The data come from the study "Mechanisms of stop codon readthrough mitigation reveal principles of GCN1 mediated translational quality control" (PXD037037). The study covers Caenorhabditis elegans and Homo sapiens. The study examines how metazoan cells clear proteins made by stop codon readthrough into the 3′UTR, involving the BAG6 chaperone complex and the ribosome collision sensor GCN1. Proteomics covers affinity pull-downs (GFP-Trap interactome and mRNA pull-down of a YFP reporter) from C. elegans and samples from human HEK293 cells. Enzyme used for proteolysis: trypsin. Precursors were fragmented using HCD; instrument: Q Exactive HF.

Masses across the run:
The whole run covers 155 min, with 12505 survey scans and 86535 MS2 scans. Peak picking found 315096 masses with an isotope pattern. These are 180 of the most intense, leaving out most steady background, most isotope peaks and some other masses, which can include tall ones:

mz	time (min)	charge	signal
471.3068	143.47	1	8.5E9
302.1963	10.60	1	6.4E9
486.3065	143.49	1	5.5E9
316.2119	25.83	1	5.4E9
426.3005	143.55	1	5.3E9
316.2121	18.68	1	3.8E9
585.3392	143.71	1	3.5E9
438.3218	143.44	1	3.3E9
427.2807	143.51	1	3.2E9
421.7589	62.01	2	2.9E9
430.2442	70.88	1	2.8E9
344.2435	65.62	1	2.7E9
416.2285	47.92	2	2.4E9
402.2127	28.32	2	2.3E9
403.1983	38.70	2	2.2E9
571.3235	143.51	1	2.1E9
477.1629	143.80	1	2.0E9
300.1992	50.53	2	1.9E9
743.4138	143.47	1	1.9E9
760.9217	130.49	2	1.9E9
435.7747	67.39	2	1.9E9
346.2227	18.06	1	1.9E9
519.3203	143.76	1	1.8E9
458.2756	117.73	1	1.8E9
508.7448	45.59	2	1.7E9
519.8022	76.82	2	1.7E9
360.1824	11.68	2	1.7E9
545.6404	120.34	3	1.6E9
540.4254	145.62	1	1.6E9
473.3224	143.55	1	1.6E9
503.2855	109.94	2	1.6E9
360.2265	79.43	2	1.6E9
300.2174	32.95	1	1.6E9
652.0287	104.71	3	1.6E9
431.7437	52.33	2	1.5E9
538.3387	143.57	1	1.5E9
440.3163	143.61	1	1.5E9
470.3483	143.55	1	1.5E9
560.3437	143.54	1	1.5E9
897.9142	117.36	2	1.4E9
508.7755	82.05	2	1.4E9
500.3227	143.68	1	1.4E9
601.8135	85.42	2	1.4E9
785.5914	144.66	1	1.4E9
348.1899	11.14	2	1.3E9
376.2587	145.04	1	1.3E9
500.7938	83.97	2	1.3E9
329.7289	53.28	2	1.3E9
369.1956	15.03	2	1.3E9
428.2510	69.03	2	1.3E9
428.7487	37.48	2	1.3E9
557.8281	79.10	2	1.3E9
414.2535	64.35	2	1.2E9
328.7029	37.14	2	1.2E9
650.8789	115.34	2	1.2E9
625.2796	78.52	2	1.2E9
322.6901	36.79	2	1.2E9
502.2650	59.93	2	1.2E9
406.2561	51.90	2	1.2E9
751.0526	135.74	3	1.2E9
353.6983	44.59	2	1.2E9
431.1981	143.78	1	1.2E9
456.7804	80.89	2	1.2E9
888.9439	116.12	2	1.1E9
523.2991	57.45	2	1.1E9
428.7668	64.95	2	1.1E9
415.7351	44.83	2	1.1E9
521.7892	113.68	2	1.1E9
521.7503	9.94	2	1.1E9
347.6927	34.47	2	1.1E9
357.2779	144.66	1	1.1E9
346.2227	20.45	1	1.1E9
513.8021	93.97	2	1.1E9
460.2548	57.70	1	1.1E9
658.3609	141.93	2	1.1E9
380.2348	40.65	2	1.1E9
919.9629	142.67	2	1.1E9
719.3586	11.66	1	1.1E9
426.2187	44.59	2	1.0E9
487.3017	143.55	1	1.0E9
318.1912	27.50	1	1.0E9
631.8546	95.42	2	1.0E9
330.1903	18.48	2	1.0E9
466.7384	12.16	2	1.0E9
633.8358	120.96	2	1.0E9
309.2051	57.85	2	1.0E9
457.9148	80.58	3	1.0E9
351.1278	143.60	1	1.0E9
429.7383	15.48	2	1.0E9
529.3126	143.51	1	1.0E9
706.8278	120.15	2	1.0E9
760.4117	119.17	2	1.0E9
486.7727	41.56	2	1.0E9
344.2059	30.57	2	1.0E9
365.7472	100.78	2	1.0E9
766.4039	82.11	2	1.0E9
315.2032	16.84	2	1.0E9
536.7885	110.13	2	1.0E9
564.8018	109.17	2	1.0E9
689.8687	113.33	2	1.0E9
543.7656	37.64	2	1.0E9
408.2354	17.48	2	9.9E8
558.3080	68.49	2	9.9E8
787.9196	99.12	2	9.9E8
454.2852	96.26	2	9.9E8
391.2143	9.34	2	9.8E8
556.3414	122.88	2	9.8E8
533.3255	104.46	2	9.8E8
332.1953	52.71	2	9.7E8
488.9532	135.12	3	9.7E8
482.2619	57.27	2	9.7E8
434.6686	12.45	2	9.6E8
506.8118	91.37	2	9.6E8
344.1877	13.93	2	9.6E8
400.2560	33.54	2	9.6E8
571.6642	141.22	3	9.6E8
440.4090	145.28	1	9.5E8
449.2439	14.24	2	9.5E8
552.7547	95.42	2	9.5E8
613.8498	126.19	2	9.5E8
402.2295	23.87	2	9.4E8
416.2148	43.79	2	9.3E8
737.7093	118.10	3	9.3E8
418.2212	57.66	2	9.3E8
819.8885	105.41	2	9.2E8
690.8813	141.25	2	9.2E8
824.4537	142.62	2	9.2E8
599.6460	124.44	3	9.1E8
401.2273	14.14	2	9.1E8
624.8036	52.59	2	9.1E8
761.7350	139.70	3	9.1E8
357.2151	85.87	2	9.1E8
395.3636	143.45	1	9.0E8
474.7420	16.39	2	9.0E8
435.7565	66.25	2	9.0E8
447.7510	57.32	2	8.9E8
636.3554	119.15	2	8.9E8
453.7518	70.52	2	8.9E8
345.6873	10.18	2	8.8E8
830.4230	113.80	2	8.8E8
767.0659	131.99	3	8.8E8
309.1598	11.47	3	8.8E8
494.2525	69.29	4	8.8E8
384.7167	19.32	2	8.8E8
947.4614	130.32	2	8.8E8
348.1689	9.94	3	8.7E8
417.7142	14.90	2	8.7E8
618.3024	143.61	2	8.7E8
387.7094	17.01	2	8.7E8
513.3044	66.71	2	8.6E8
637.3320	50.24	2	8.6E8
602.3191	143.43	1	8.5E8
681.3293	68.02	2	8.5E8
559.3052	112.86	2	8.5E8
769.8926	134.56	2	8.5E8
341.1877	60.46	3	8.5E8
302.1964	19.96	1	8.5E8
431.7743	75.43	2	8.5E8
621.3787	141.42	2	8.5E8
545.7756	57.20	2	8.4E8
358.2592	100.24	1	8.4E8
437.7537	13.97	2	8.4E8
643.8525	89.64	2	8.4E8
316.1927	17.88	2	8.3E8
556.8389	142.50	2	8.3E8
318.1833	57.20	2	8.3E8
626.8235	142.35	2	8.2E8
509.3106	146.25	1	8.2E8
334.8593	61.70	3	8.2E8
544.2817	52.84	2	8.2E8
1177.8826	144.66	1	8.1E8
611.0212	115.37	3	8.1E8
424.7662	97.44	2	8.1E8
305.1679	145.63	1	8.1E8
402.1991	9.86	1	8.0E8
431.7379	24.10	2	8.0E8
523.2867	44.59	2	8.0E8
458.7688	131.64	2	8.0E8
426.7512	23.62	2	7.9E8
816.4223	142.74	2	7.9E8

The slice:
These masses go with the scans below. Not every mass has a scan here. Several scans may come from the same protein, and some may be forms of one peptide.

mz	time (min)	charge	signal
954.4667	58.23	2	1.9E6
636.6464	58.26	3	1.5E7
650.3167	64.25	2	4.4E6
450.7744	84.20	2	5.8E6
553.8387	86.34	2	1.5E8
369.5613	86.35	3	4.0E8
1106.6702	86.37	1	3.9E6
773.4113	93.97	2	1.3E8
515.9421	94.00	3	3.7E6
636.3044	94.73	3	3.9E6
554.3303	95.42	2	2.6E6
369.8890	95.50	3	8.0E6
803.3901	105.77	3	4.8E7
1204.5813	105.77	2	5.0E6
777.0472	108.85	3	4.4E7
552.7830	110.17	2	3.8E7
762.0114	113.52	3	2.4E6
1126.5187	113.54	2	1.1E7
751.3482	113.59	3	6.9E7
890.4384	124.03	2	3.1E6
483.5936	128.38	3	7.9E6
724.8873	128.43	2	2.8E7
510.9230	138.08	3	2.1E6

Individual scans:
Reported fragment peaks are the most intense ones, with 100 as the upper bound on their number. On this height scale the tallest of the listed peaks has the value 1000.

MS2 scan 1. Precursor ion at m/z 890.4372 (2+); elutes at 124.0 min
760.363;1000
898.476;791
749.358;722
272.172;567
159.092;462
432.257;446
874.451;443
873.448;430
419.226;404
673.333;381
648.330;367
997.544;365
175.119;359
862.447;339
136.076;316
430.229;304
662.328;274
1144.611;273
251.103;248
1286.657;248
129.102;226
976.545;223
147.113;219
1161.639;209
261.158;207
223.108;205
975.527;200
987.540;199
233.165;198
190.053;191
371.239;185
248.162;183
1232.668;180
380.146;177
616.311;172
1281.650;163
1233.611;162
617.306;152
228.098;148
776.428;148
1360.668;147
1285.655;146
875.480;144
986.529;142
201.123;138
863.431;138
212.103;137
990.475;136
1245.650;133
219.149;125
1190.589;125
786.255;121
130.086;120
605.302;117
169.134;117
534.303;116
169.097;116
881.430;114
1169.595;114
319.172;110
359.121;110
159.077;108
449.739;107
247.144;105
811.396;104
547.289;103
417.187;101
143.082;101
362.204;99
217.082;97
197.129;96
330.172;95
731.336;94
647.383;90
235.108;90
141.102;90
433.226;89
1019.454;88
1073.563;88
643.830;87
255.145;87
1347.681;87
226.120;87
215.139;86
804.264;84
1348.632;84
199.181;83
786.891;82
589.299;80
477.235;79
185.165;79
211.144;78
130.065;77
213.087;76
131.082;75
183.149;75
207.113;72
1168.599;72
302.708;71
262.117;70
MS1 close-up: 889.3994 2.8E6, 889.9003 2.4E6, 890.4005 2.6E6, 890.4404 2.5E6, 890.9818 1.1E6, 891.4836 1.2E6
ID: ASFNDTFVHITDISGR
Assignment confidence: 99%
Peaks accounted for:
a2 131.082
b2 159.077
y1 175.119
y3 319.172
y4 432.257
y8²⁺ 449.739
y5 547.289
b11²⁺ 617.306
y6 648.330
y14²⁺ 811.396
parent-H2O²⁺ 881.430
y8 898.476
y9 997.544
b9 1019.454
y10 1144.611
b11 1233.611
y11 1245.650
b12 1348.632
y12 1360.668

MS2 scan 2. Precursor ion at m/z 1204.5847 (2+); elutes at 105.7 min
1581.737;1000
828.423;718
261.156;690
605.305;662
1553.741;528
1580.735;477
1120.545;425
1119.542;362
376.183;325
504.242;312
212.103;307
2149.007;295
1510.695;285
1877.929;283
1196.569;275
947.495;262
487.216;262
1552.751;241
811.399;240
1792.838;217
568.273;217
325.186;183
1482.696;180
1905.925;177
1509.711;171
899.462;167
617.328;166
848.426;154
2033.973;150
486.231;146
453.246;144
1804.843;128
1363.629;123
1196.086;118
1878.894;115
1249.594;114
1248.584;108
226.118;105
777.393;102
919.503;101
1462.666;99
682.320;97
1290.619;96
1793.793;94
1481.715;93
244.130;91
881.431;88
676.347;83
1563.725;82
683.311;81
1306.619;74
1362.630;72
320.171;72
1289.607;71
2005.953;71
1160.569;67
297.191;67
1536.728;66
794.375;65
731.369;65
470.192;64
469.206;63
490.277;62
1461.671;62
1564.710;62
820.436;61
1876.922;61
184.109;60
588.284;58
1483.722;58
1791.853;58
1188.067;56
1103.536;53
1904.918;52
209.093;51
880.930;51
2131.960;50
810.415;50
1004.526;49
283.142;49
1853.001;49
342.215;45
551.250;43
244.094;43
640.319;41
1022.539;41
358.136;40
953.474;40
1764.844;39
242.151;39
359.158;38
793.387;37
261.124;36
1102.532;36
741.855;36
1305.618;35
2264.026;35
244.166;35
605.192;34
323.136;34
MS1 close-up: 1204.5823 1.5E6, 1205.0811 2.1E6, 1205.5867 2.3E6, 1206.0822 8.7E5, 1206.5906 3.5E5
ID: RYGLDATAVGDEGGFAPNIQDNK
Assignment confidence: 99%
Peaks accounted for:
int. PN-CO 184.109
int. PN 212.103
int. IQ 242.151
int. QD 244.094
y2-NH3 244.130
y2 261.156
int. APN 283.142
b2 320.171
int. PNI 325.186
int. QDN 358.136
y3-NH3 359.158
y3 376.183
int. PNIQ 453.246
y4-H2O 486.231
y4-NH3 487.216
b4 490.277
y4 504.242
int. PNIQD 568.273
b5-NH3 588.284
b5 605.305
y5 617.328
b6 676.347
int. PNIQDN 682.320
y6 731.369
b7 777.393
y7-H2O 810.415
y7-NH3 811.399
a8 820.436
y7 828.423
b8 848.426
y8 899.462
a9 919.503
b9 947.495
b10 1004.526
y10 1103.536
b11 1119.542
b11 iso1 1120.545
y11 1160.569
b12 1248.584
b12 iso1 1249.594
y12 1289.607
y12 iso1 1290.619
b13 1305.618
b14 1362.630
y14 1461.671
y14 iso1 1462.666
b15 1509.711
b16-NH3 1563.725
b16 1580.735
a19 1876.922
b19 1904.918

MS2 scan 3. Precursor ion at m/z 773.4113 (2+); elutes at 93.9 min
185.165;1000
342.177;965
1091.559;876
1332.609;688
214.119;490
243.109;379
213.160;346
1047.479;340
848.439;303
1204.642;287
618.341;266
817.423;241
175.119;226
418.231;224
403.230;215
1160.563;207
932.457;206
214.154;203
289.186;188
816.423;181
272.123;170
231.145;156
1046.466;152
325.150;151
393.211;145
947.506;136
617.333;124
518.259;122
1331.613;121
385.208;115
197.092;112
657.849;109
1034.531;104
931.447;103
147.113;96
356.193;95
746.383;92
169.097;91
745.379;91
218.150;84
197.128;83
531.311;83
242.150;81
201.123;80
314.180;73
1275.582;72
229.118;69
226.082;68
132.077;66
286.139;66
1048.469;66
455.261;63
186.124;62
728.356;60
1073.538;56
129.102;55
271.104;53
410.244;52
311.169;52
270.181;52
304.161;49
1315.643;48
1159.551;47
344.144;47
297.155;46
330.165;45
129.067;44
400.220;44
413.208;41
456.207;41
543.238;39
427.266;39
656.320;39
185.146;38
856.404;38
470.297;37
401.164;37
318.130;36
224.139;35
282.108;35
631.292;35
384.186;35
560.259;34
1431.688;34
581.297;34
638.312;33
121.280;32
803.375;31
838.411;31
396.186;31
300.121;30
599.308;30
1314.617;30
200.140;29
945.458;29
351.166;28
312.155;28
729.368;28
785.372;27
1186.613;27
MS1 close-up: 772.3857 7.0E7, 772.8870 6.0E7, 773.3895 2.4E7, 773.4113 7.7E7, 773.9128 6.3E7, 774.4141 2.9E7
ID: VNQIGSVTESIEAAK
Assignment confidence: 99%
Peaks accounted for:
y1-H2O 129.102
y1 147.113
a2 186.124
b2-NH3 197.092
y2-H2O 200.140
y2-NH3 201.123
b2 214.119
y2 218.150
int. EAA 272.123
y3 289.186
int. TES-H2O 300.121
int. VTE-H2O 312.155
a3 314.180
int. TES 318.130
b3-NH3 325.150
int. VTE 330.165
b3 342.177
int. NQI 356.193
y4-H2O 400.220
y4 418.231
a4 427.266
b4 455.261
y5 531.311
b6-H2O 581.297
b6 599.308
y6 618.341
y13-H2O²⁺ 657.849
y7-H2O 729.368
y8 848.439
y9 947.506
y10 1034.531
y11-H2O 1073.538
y11 1091.559
y12 1204.642
Another precursor seems to contribute: LVGDLDDAQVDVER/2 at m/z 772.39, with y1 175.119, b2 213.160, b3 270.181, y2 304.161, b4 385.208, y3 403.230, y4 518.259, y6 745.379, y7 816.423, y8 931.447, y10 1159.551, y12 1331.613

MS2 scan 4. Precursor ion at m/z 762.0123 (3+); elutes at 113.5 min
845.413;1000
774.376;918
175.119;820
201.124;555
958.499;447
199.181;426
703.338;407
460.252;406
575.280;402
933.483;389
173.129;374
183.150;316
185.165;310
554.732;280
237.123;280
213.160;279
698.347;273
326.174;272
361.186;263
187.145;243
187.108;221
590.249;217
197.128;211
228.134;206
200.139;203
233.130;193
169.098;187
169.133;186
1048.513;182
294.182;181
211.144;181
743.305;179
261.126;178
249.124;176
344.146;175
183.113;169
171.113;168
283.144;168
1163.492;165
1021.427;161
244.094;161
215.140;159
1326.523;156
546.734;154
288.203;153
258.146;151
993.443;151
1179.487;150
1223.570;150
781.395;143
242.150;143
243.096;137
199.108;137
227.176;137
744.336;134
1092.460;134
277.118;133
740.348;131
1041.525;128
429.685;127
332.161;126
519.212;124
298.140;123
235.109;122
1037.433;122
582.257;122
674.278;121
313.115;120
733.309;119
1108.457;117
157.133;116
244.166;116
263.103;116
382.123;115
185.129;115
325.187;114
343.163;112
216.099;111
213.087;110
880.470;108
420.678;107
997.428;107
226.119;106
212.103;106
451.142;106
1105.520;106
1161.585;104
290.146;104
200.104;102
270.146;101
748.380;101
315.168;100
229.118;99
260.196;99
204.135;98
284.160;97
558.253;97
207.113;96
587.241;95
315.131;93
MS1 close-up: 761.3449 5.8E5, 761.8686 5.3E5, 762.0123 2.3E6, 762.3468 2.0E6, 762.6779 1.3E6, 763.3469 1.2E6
ID: ADRDESSP(ox)YAAM(ox)LAAQDVADR
Assignment confidence: 65%
Peaks accounted for:
y1 175.119
y2 290.146
int. AQD 315.131
y6-H2O²⁺ 343.163
y3 361.186
y4 460.252
b9²⁺ 519.212
b10²⁺ 554.732
y5-NH3 558.253
y5 575.280
b5 587.241
b11²⁺ 590.249
b6 674.278
y6 703.338
b7-H2O 743.305
y7 774.376
y8 845.413
y9 958.499
b10 1108.457
b11 1179.487
b12 1326.523

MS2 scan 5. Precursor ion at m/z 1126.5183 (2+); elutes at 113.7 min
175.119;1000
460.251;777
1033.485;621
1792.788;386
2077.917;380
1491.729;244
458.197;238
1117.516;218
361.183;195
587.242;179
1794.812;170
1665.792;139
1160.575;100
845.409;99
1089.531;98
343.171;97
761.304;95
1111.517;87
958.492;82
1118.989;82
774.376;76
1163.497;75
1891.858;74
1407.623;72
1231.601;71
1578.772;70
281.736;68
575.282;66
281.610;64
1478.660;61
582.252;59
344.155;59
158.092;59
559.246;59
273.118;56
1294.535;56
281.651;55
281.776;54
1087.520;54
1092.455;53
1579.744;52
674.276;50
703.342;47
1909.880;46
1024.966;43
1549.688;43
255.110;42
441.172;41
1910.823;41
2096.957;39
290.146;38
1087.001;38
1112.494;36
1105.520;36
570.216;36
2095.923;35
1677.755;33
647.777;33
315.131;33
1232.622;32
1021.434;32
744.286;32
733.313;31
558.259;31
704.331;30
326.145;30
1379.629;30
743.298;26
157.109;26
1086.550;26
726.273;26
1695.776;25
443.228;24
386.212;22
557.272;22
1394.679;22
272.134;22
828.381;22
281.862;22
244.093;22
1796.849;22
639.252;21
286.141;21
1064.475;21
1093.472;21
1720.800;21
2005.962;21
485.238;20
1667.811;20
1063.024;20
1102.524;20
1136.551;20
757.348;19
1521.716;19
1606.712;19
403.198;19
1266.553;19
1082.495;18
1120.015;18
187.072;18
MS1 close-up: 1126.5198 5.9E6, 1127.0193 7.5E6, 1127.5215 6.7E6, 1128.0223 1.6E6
ID: ADRDESSPYAAMLAAQDVADR
Assignment confidence: 99%
Peaks accounted for:
y1-H2O 157.109
y1-NH3 158.092
y1 175.119
b2 187.072
int. QD 244.093
y2-H2O 272.134
y2-NH3 273.118
int. DVA 286.141
y2 290.146
int. AQD 315.131
b3-NH3 326.145
b3 343.171
y3-NH3 344.155
y3 361.183
int. PYAA 403.198
b4-NH3 441.172
y4-NH3 443.228
b4 458.197
y4 460.251
y5-H2O 557.272
y5-NH3 558.259
a5 559.246
b5-NH3 570.216
y5 575.282
b11²⁺ 582.252
b5 587.242
b12-NH3²⁺ 639.252
b12²⁺ 647.777
b6 674.276
y6 703.342
a7 733.313
b7-H2O 743.298
b7-NH3 744.286
y7-NH3 757.348
b7 761.304
y7 774.376
y8-NH3 828.381
y8 845.409
y9 958.492
b9 1021.434
y19-NH3²⁺ 1024.966
y19²⁺ 1033.485
y20-NH3²⁺ 1082.495
y10 1089.531
b10 1092.455
parent-H2O²⁺ 1117.516
y11 1160.575
b11 1163.497
y12 1231.601
b12 1294.535
a13 1379.629
y13 1394.679
b13 1407.623
b14 1478.660
y14 1491.729
b15 1549.688
y15 1578.772
y16 1665.792
b16 1677.755
b17 1792.788
y17 1794.812
b18 1891.858
y18 1909.880
b20 2077.917

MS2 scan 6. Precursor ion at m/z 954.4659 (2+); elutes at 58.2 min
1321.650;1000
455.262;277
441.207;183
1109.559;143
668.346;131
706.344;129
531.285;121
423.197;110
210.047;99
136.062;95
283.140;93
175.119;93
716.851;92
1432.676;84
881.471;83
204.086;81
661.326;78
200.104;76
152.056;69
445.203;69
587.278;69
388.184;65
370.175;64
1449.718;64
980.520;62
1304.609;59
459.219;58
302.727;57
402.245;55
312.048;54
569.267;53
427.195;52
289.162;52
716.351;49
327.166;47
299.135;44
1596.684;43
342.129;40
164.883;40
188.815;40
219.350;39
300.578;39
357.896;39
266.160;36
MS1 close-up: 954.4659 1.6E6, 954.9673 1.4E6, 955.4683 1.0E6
ID: AATGSAQPDEVNVHELNR
Assignment confidence: 99%
Peaks accounted for:
y1 175.119
int. AQ 200.104
b4-H2O 283.140
y2 289.162
int. PDE 342.129
b5-H2O 370.175
b5 388.184
y3 402.245
b6-H2O 441.207
b6 459.219
y4 531.285
b7-H2O 569.267
b7 587.278
y11²⁺ 661.326
y5 668.346
y12-H2O²⁺ 716.351
y12-NH3²⁺ 716.851
y7 881.471
y8 980.520
y9 1109.559
y11-NH3 1304.609
y11 1321.650
y12-NH3 1432.676
y12 1449.718

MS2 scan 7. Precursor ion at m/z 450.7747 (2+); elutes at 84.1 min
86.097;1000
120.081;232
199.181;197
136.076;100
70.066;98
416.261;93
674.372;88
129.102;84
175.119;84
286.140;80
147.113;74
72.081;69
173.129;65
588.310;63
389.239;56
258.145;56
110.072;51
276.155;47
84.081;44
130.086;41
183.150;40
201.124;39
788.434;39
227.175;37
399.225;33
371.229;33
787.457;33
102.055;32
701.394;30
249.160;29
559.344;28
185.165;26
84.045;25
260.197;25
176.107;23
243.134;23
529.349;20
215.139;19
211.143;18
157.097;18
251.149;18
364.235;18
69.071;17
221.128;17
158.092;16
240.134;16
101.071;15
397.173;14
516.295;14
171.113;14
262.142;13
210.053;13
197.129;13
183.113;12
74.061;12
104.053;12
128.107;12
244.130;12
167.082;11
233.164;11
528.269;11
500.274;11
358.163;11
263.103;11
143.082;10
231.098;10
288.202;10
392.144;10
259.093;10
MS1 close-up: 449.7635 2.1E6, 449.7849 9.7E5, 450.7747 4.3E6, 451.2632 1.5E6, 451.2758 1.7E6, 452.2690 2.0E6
ID: ILN(deam)GLLEK
Assignment confidence: 30%
Alternative assignments: IIN(deam)GILEK, probability 30%; ILN(deam)GILEK, probability 30%
The sequence fits with Ile and with Leu.
Peaks accounted for (first sequence):
imm(E-H2O) 84.045
imm(K-NH3) 84.081
imm(L/I) 86.097
imm(E) 102.055
y1-H2O 129.102
y1-NH3 130.086
y1 147.113
int. GL 171.113
a2 199.181
int. LE-CO 215.139
b2 227.175
int. LE 243.134
y2-H2O 258.145
y2 276.155
int. LN(deam)G 286.140
y3-H2O 371.229
y3 389.239
b4 399.225
y5 559.344
y6 674.372
y7 787.457

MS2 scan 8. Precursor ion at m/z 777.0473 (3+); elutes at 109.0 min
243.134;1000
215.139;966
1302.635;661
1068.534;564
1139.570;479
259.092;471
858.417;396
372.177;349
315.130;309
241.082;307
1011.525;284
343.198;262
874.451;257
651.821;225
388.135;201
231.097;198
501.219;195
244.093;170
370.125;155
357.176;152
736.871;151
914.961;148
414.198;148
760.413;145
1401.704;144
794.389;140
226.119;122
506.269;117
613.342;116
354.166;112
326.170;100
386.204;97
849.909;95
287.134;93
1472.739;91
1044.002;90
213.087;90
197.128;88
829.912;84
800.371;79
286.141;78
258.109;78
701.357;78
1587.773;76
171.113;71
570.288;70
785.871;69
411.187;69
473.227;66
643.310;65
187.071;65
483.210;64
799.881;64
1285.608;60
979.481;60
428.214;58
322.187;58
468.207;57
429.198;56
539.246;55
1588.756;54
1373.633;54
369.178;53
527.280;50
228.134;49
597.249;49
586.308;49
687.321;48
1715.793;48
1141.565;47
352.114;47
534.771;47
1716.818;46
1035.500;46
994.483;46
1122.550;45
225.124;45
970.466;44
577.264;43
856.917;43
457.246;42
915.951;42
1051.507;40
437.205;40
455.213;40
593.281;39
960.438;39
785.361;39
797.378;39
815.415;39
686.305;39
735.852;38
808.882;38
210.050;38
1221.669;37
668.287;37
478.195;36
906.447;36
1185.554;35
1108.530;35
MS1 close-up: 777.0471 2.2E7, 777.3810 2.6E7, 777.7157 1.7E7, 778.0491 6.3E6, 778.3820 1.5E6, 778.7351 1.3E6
ID: IEEELGADAVYAGHNFRNPQV
Assignment confidence: 99%
Peaks accounted for:
int. LG 171.113
int. AD 187.071
a2 215.139
b2-H2O 225.124
int. PQ 226.119
y2-H2O 228.134
int. EE-CO 231.097
int. EE-H2O 241.082
b2 243.134
int. GAD 244.093
int. ADA 258.109
int. EE 259.092
int. DAV 286.141
int. GADA 315.130
y3-NH3 326.170
y3 343.198
b3-H2O 354.166
int. LGAD 357.176
int. EEE-H2O 370.125
b3 372.177
int. EEE 388.135
int. EELG 429.198
y4 457.246
a4 473.227
b4-H2O 483.210
b4 501.219
y9²⁺ 534.771
y10²⁺ 570.288
y5 613.342
y11-NH3²⁺ 643.310
y11²⁺ 651.821
y12²⁺ 701.357
y13²⁺ 736.871
y6 760.413
b15²⁺ 785.361
y14-NH3²⁺ 785.871
y14²⁺ 794.389
y15²⁺ 829.912
y16-NH3²⁺ 849.909
y16²⁺ 858.417
y7 874.451
y17-NH3²⁺ 906.447
y17²⁺ 914.961
y18-H2O²⁺ 970.466
y18²⁺ 979.481
y8-NH3 994.483
y19²⁺ 1044.002
y9-NH3 1051.507
y9 1068.534
y20²⁺ 1108.530
y10-NH3 1122.550
y10 1139.570
y11-NH3 1285.608
y11 1302.635
y12 1401.704
y13 1472.739
y14 1587.773

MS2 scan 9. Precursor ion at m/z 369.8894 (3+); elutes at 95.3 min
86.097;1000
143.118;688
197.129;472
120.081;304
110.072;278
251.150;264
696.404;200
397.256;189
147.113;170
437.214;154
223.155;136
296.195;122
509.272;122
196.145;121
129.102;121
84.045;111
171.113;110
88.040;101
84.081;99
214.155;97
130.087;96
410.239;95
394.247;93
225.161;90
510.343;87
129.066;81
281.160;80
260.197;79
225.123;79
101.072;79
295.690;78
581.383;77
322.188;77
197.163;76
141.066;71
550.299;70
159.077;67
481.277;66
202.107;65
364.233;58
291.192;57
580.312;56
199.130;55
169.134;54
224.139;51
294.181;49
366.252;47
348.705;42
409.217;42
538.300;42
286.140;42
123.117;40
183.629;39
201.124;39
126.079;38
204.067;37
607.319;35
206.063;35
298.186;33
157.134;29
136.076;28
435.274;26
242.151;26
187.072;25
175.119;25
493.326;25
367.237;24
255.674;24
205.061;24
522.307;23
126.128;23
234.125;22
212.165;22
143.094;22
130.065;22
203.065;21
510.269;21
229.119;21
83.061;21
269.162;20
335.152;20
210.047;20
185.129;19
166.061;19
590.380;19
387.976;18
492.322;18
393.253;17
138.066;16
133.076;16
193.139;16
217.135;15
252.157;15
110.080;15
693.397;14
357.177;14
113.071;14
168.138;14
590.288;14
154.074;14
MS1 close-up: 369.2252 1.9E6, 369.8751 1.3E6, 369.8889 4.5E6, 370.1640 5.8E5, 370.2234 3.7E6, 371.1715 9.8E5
ID: QLGIN(deam)ALHIK
Assignment confidence: 99%
Peaks accounted for:
imm(Q-NH3) 84.045
imm(K-NH3) 84.081
imm(L/I) 86.097
a1 101.072
imm(H) 110.072
y1-H2O 129.102
y1-NH3 130.087
y1 147.113
y3²⁺ 199.130
a2 214.155
b2-H2O 224.139
b2-NH3 225.123
b2 242.151
y4²⁺ 255.674
y2 260.197
b3-H2O 281.160
int. GIN(deam) 286.140
y5²⁺ 291.192
int. ALH 322.188
y6²⁺ 348.705
int. GIN(deam)A 357.177
int. LHI 364.233
b4-H2O 394.247
y3 397.256
int. ALHI 435.274
int. N(deam)ALH 437.214
b9²⁺ 481.277
b5-H2O 509.272
y4 510.343
b6-H2O 580.312
y5 581.383
b7-H2O 693.397
y6 696.404

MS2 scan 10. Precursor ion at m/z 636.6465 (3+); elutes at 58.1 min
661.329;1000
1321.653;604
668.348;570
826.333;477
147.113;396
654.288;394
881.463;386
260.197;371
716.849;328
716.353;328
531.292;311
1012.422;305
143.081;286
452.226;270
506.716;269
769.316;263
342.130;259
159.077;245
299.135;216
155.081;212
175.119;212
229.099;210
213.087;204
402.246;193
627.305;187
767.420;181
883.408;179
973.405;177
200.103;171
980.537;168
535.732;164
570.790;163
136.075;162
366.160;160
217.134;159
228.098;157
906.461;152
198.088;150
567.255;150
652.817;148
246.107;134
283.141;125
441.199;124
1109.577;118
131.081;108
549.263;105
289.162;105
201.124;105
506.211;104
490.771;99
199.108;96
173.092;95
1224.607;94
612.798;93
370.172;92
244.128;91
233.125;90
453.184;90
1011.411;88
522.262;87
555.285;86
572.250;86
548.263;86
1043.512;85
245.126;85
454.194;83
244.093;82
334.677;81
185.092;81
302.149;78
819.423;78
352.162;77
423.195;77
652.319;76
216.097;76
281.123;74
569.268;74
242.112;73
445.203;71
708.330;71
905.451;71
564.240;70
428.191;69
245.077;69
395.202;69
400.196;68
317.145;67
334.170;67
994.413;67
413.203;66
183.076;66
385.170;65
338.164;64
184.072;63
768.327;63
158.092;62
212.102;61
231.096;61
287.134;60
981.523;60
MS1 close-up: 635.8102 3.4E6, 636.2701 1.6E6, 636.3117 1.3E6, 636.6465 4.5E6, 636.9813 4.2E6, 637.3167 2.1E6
Same neutral mass as scan 6, in a different charge state and at about the same time. Shared peaks include that scan's y3, y4, y5, y7, y8, y9, y11 and y11²⁺.
ID: AATGSAQPDEVNVHELNR
Assignment confidence: 99%
Peaks accounted for:
b2 143.081
y1-NH3 158.092
y1 175.119
int. GSA-H2O 198.088
int. GSA 216.097
int. TGS-H2O 228.098
b3 244.128
int. TGS 246.107
b4-H2O 283.141
int. SAQ 287.134
y2 289.162
int. ATGS 317.145
y5²⁺ 334.677
int. PDE 342.130
b5-H2O 370.172
y3 402.246
int. PDEV 441.199
y8²⁺ 490.771
y4 531.292
y9²⁺ 555.285
b7-H2O 569.268
y10²⁺ 612.798
y11-H2O²⁺ 652.319
y11-NH3²⁺ 652.817
y11²⁺ 661.329
y5 668.348
y12-H2O²⁺ 716.353
y12-NH3²⁺ 716.849
y6 767.420
y7 881.463
y8 980.537
y9 1109.577
y10 1224.607
y11 1321.653

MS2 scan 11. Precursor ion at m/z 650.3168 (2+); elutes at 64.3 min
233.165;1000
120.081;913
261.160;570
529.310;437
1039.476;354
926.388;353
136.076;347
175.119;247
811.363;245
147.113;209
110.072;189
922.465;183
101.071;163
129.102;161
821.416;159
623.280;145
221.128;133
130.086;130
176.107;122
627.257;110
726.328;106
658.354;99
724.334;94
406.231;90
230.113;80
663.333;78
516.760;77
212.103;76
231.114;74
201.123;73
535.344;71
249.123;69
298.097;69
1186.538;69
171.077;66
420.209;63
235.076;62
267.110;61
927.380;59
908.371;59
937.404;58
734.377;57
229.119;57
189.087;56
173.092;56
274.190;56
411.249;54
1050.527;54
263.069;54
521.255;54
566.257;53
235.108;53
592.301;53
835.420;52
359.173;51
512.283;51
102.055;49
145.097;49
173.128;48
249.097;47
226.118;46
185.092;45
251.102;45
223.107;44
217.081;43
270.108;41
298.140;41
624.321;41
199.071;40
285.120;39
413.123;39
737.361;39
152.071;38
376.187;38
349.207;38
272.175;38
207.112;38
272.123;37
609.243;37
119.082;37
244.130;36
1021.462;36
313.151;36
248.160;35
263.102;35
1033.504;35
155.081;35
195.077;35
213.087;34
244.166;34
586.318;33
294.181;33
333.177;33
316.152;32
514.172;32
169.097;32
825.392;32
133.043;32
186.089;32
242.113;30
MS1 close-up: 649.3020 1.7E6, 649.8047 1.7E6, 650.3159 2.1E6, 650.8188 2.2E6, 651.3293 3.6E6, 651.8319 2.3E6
ID: IFIDSTGC(cam)GTTK
Assignment confidence: 99%
Peaks accounted for:
imm(F) 120.081
y1-H2O 129.102
y1-NH3 130.086
imm(C(cam)) 133.043
y1 147.113
int. ST-H2O 171.077
int. ST 189.087
int. ID-CO 201.123
int. ID 229.119
a2 233.165
y2 248.160
b2 261.160
int. IDS-H2O 298.140
int. IDS 316.152
y3 349.207
int. FID 376.187
y4 406.231
y5 566.257
y6 623.280
y7 724.334
b7 734.377
y8 811.363
y9-H2O 908.371
y9 926.388
y10-H2O 1021.462
y10 1039.476
y11 1186.538

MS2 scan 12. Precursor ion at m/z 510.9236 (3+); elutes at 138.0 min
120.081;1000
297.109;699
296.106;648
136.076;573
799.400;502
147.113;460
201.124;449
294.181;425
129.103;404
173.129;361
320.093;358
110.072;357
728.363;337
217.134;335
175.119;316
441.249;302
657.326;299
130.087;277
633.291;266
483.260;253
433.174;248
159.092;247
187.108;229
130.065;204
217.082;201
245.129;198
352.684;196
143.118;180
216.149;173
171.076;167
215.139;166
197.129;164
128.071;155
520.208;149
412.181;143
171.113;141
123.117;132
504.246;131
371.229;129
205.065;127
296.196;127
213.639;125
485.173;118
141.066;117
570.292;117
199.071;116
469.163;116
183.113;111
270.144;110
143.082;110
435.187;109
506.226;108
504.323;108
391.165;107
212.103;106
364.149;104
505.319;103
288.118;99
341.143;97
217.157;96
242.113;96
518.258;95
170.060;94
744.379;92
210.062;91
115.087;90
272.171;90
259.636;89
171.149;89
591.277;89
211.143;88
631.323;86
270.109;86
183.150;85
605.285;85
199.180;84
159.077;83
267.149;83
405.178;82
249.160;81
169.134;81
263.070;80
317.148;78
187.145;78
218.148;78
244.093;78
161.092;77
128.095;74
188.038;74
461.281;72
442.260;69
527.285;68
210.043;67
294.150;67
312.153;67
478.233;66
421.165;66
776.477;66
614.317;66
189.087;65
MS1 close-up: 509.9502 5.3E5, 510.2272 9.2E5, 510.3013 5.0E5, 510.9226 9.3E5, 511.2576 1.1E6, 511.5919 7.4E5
ID: ISIGM(ox)DVAASEFFK
Assignment confidence: 99%
Peaks accounted for:
imm(F) 120.081
y1-H2O 129.103
y1-NH3 130.087
y1 147.113
a2 173.129
b2-H2O 183.113
b2 201.124
int. ASE-H2O 270.109
int. ASE 288.118
y2 294.181
b3-H2O 296.196
int. GM(ox)D 320.093
int. SEF 364.149
b4 371.229
int. SIGM(ox) 405.178
int. IGM(ox)D 433.174
int. ASEF 435.187
y3 441.249
y4 570.292
b6 633.291
y5 657.326
y6 728.363
y7 799.400

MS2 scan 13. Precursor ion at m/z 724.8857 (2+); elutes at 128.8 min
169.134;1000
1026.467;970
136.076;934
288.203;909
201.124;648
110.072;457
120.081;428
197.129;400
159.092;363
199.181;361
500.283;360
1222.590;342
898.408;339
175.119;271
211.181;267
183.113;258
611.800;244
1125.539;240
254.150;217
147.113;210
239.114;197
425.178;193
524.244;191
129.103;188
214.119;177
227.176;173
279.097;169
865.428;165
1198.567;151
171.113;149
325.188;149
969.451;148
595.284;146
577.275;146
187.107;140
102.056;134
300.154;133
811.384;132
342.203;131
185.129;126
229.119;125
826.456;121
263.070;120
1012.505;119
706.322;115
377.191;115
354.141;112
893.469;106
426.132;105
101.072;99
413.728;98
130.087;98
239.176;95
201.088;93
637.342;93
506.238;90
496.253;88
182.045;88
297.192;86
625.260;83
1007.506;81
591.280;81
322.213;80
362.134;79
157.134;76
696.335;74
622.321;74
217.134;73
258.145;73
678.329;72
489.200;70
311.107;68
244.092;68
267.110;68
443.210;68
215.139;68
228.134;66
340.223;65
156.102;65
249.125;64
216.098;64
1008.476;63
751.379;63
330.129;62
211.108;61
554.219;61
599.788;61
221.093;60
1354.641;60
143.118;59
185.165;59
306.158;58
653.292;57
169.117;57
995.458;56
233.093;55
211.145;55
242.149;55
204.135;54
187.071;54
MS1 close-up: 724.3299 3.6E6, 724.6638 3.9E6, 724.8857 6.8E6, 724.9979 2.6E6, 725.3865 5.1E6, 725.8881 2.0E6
ID: ILPVGASSFAEAMR
Assignment confidence: 99%
Peaks accounted for:
imm(E) 102.056
imm(F) 120.081
y1 175.119
a2 199.181
int. GAS 216.098
b2 227.176
int. VGA 228.134
int. PVG 254.150
y2 306.158
int. PVGA 325.188
y3 377.191
y4 506.238
y5 577.275
y12²⁺ 611.800
y7 811.384
y8 898.408
y9 969.451
y10 1026.467
y11 1125.539
y12 1222.590

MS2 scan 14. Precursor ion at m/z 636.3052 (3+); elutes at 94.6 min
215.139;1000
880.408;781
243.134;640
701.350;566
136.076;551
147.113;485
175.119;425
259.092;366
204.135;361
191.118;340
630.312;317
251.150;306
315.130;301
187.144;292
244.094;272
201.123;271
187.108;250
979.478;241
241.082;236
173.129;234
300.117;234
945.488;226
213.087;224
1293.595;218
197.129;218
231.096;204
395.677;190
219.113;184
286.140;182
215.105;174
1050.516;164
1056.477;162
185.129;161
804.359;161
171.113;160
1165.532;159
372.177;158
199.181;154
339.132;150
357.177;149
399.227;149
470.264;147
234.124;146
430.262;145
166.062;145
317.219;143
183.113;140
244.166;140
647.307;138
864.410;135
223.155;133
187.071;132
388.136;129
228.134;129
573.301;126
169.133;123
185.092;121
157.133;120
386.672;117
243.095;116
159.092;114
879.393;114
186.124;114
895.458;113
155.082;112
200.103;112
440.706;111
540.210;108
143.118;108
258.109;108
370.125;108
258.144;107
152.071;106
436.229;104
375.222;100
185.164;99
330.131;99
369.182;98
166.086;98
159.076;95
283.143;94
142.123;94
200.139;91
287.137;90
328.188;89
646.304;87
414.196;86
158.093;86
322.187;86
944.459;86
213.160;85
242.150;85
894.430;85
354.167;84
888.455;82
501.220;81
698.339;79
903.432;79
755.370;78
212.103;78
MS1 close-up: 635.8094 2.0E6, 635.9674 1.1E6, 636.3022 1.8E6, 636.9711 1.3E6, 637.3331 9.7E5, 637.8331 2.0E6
ID: none found

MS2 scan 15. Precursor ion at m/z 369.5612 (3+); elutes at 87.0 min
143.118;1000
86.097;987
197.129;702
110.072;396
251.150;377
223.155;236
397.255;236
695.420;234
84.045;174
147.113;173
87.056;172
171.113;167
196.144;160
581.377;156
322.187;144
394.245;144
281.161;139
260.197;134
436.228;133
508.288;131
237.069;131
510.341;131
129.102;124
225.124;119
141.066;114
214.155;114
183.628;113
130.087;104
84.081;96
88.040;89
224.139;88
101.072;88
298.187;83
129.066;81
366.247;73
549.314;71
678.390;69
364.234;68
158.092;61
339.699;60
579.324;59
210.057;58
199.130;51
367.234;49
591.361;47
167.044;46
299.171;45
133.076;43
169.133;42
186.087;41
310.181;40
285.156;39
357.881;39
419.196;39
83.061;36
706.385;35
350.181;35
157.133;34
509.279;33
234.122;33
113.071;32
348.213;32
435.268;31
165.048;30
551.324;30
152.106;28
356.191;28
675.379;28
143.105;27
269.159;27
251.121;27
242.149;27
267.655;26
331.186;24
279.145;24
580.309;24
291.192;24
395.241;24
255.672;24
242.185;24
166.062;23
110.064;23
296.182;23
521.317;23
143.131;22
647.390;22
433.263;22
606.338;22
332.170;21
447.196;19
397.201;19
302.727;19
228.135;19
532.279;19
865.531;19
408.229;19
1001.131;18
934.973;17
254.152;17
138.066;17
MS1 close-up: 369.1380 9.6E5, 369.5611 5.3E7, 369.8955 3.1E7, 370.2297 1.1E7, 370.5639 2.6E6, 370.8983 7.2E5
Against scan 9, this peptide measures about 0.98 Da lighter. Shared peaks include scan 9's y1, y2, y3, y3²⁺, y4, y4²⁺, y5 and y5²⁺. Moved by the same mass, divided by the ion's charge: scan 9's y6 to 695.420, y6²⁺ to 348.213.
ID: QLGINALHIK
Assignment confidence: 99%
Peaks accounted for:
imm(Q-NH3) 84.045
imm(K-NH3) 84.081
imm(L/I) 86.097
imm(N) 87.056
a1 101.072
imm(H) 110.072
y1-H2O 129.102
y1-NH3 130.087
y1 147.113
y3²⁺ 199.130
a2 214.155
b2-H2O 224.139
b2-NH3 225.124
b2 242.149
y2-H2O 242.185
y4²⁺ 255.672
y2 260.197
b3-H2O 281.161
int. GIN 285.156
y5²⁺ 291.192
b3 299.171
int. ALH 322.187
y6-NH3²⁺ 339.699
y6²⁺ 348.213
int. GINA 356.191
int. LHI 364.234
b4-H2O 394.245
y3 397.255
y8²⁺ 433.263
int. ALHI 435.268
int. NALH 436.228
b5-H2O 508.288
y4 510.341
b6-H2O 579.324
b6-NH3 580.309
y5 581.377
y6-NH3 678.390
y6 695.420
y8 865.531

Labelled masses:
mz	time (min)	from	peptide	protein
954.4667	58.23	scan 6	AATGSAQPDEVNVHELNR	DOMON domain-containing protein (O18222)
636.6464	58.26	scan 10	AATGSAQPDEVNVHELNR	DOMON domain-containing protein (O18222)
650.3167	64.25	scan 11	IFIDSTGC(cam)GTTK	DOMON domain-containing protein (O18222)
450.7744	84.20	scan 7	ILN(deam)GLLEK (I or L uncertain)	gst-24
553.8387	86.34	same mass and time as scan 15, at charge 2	QLGINALHIK	rps-14
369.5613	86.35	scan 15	QLGINALHIK	rps-14
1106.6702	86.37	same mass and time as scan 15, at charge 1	QLGINALHIK	rps-14
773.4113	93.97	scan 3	VNQIGSVTESIEAAK	enol-1
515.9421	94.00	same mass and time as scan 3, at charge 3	VNQIGSVTESIEAAK	enol-1
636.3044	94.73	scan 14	unassigned	-
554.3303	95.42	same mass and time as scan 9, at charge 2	QLGIN(deam)ALHIK	rps-14
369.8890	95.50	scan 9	QLGIN(deam)ALHIK	rps-14
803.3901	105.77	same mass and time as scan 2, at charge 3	RYGLDATAVGDEGGFAPNIQDNK	enol-1
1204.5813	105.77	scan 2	RYGLDATAVGDEGGFAPNIQDNK	enol-1
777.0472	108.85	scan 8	IEEELGADAVYAGHNFRNPQV	enol-1
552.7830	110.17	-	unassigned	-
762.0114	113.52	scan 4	ADRDESSP(ox)YAAM(ox)LAAQDVADR (uncertain)	rps-14, if the peptide is right
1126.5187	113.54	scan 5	ADRDESSPYAAMLAAQDVADR	rps-14
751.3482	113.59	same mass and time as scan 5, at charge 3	ADRDESSPYAAMLAAQDVADR	rps-14
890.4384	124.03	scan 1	ASFNDTFVHITDISGR	rps-14
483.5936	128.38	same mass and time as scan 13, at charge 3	ILPVGASSFAEAMR	enol-1
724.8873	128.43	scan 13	ILPVGASSFAEAMR	enol-1
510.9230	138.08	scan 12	ISIGM(ox)DVAASEFFK	enol-1

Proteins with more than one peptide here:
- Scans 1, 5, 9 and 15: 3 peptides of Small ribosomal subunit protein uS11 (rps-14, P48150). These scans cover residues 36-51, 65-85 and 88-97 of its 152 residues. Scan 4 may belong here too.
- Scans 2, 3, 8, 12 and 13: 5 peptides of Enolase (enol-1, Q27527). These scans cover residues 170-183, 199-221, 240-253, 345-359 and 414-434 of its 434 residues.
- Scans 6, 10 and 11: 2 peptides of DOMON domain-containing protein (CELE_Y57G11A.4, O18222). These scans cover residues 19-30 and 176-193 of its 262 residues.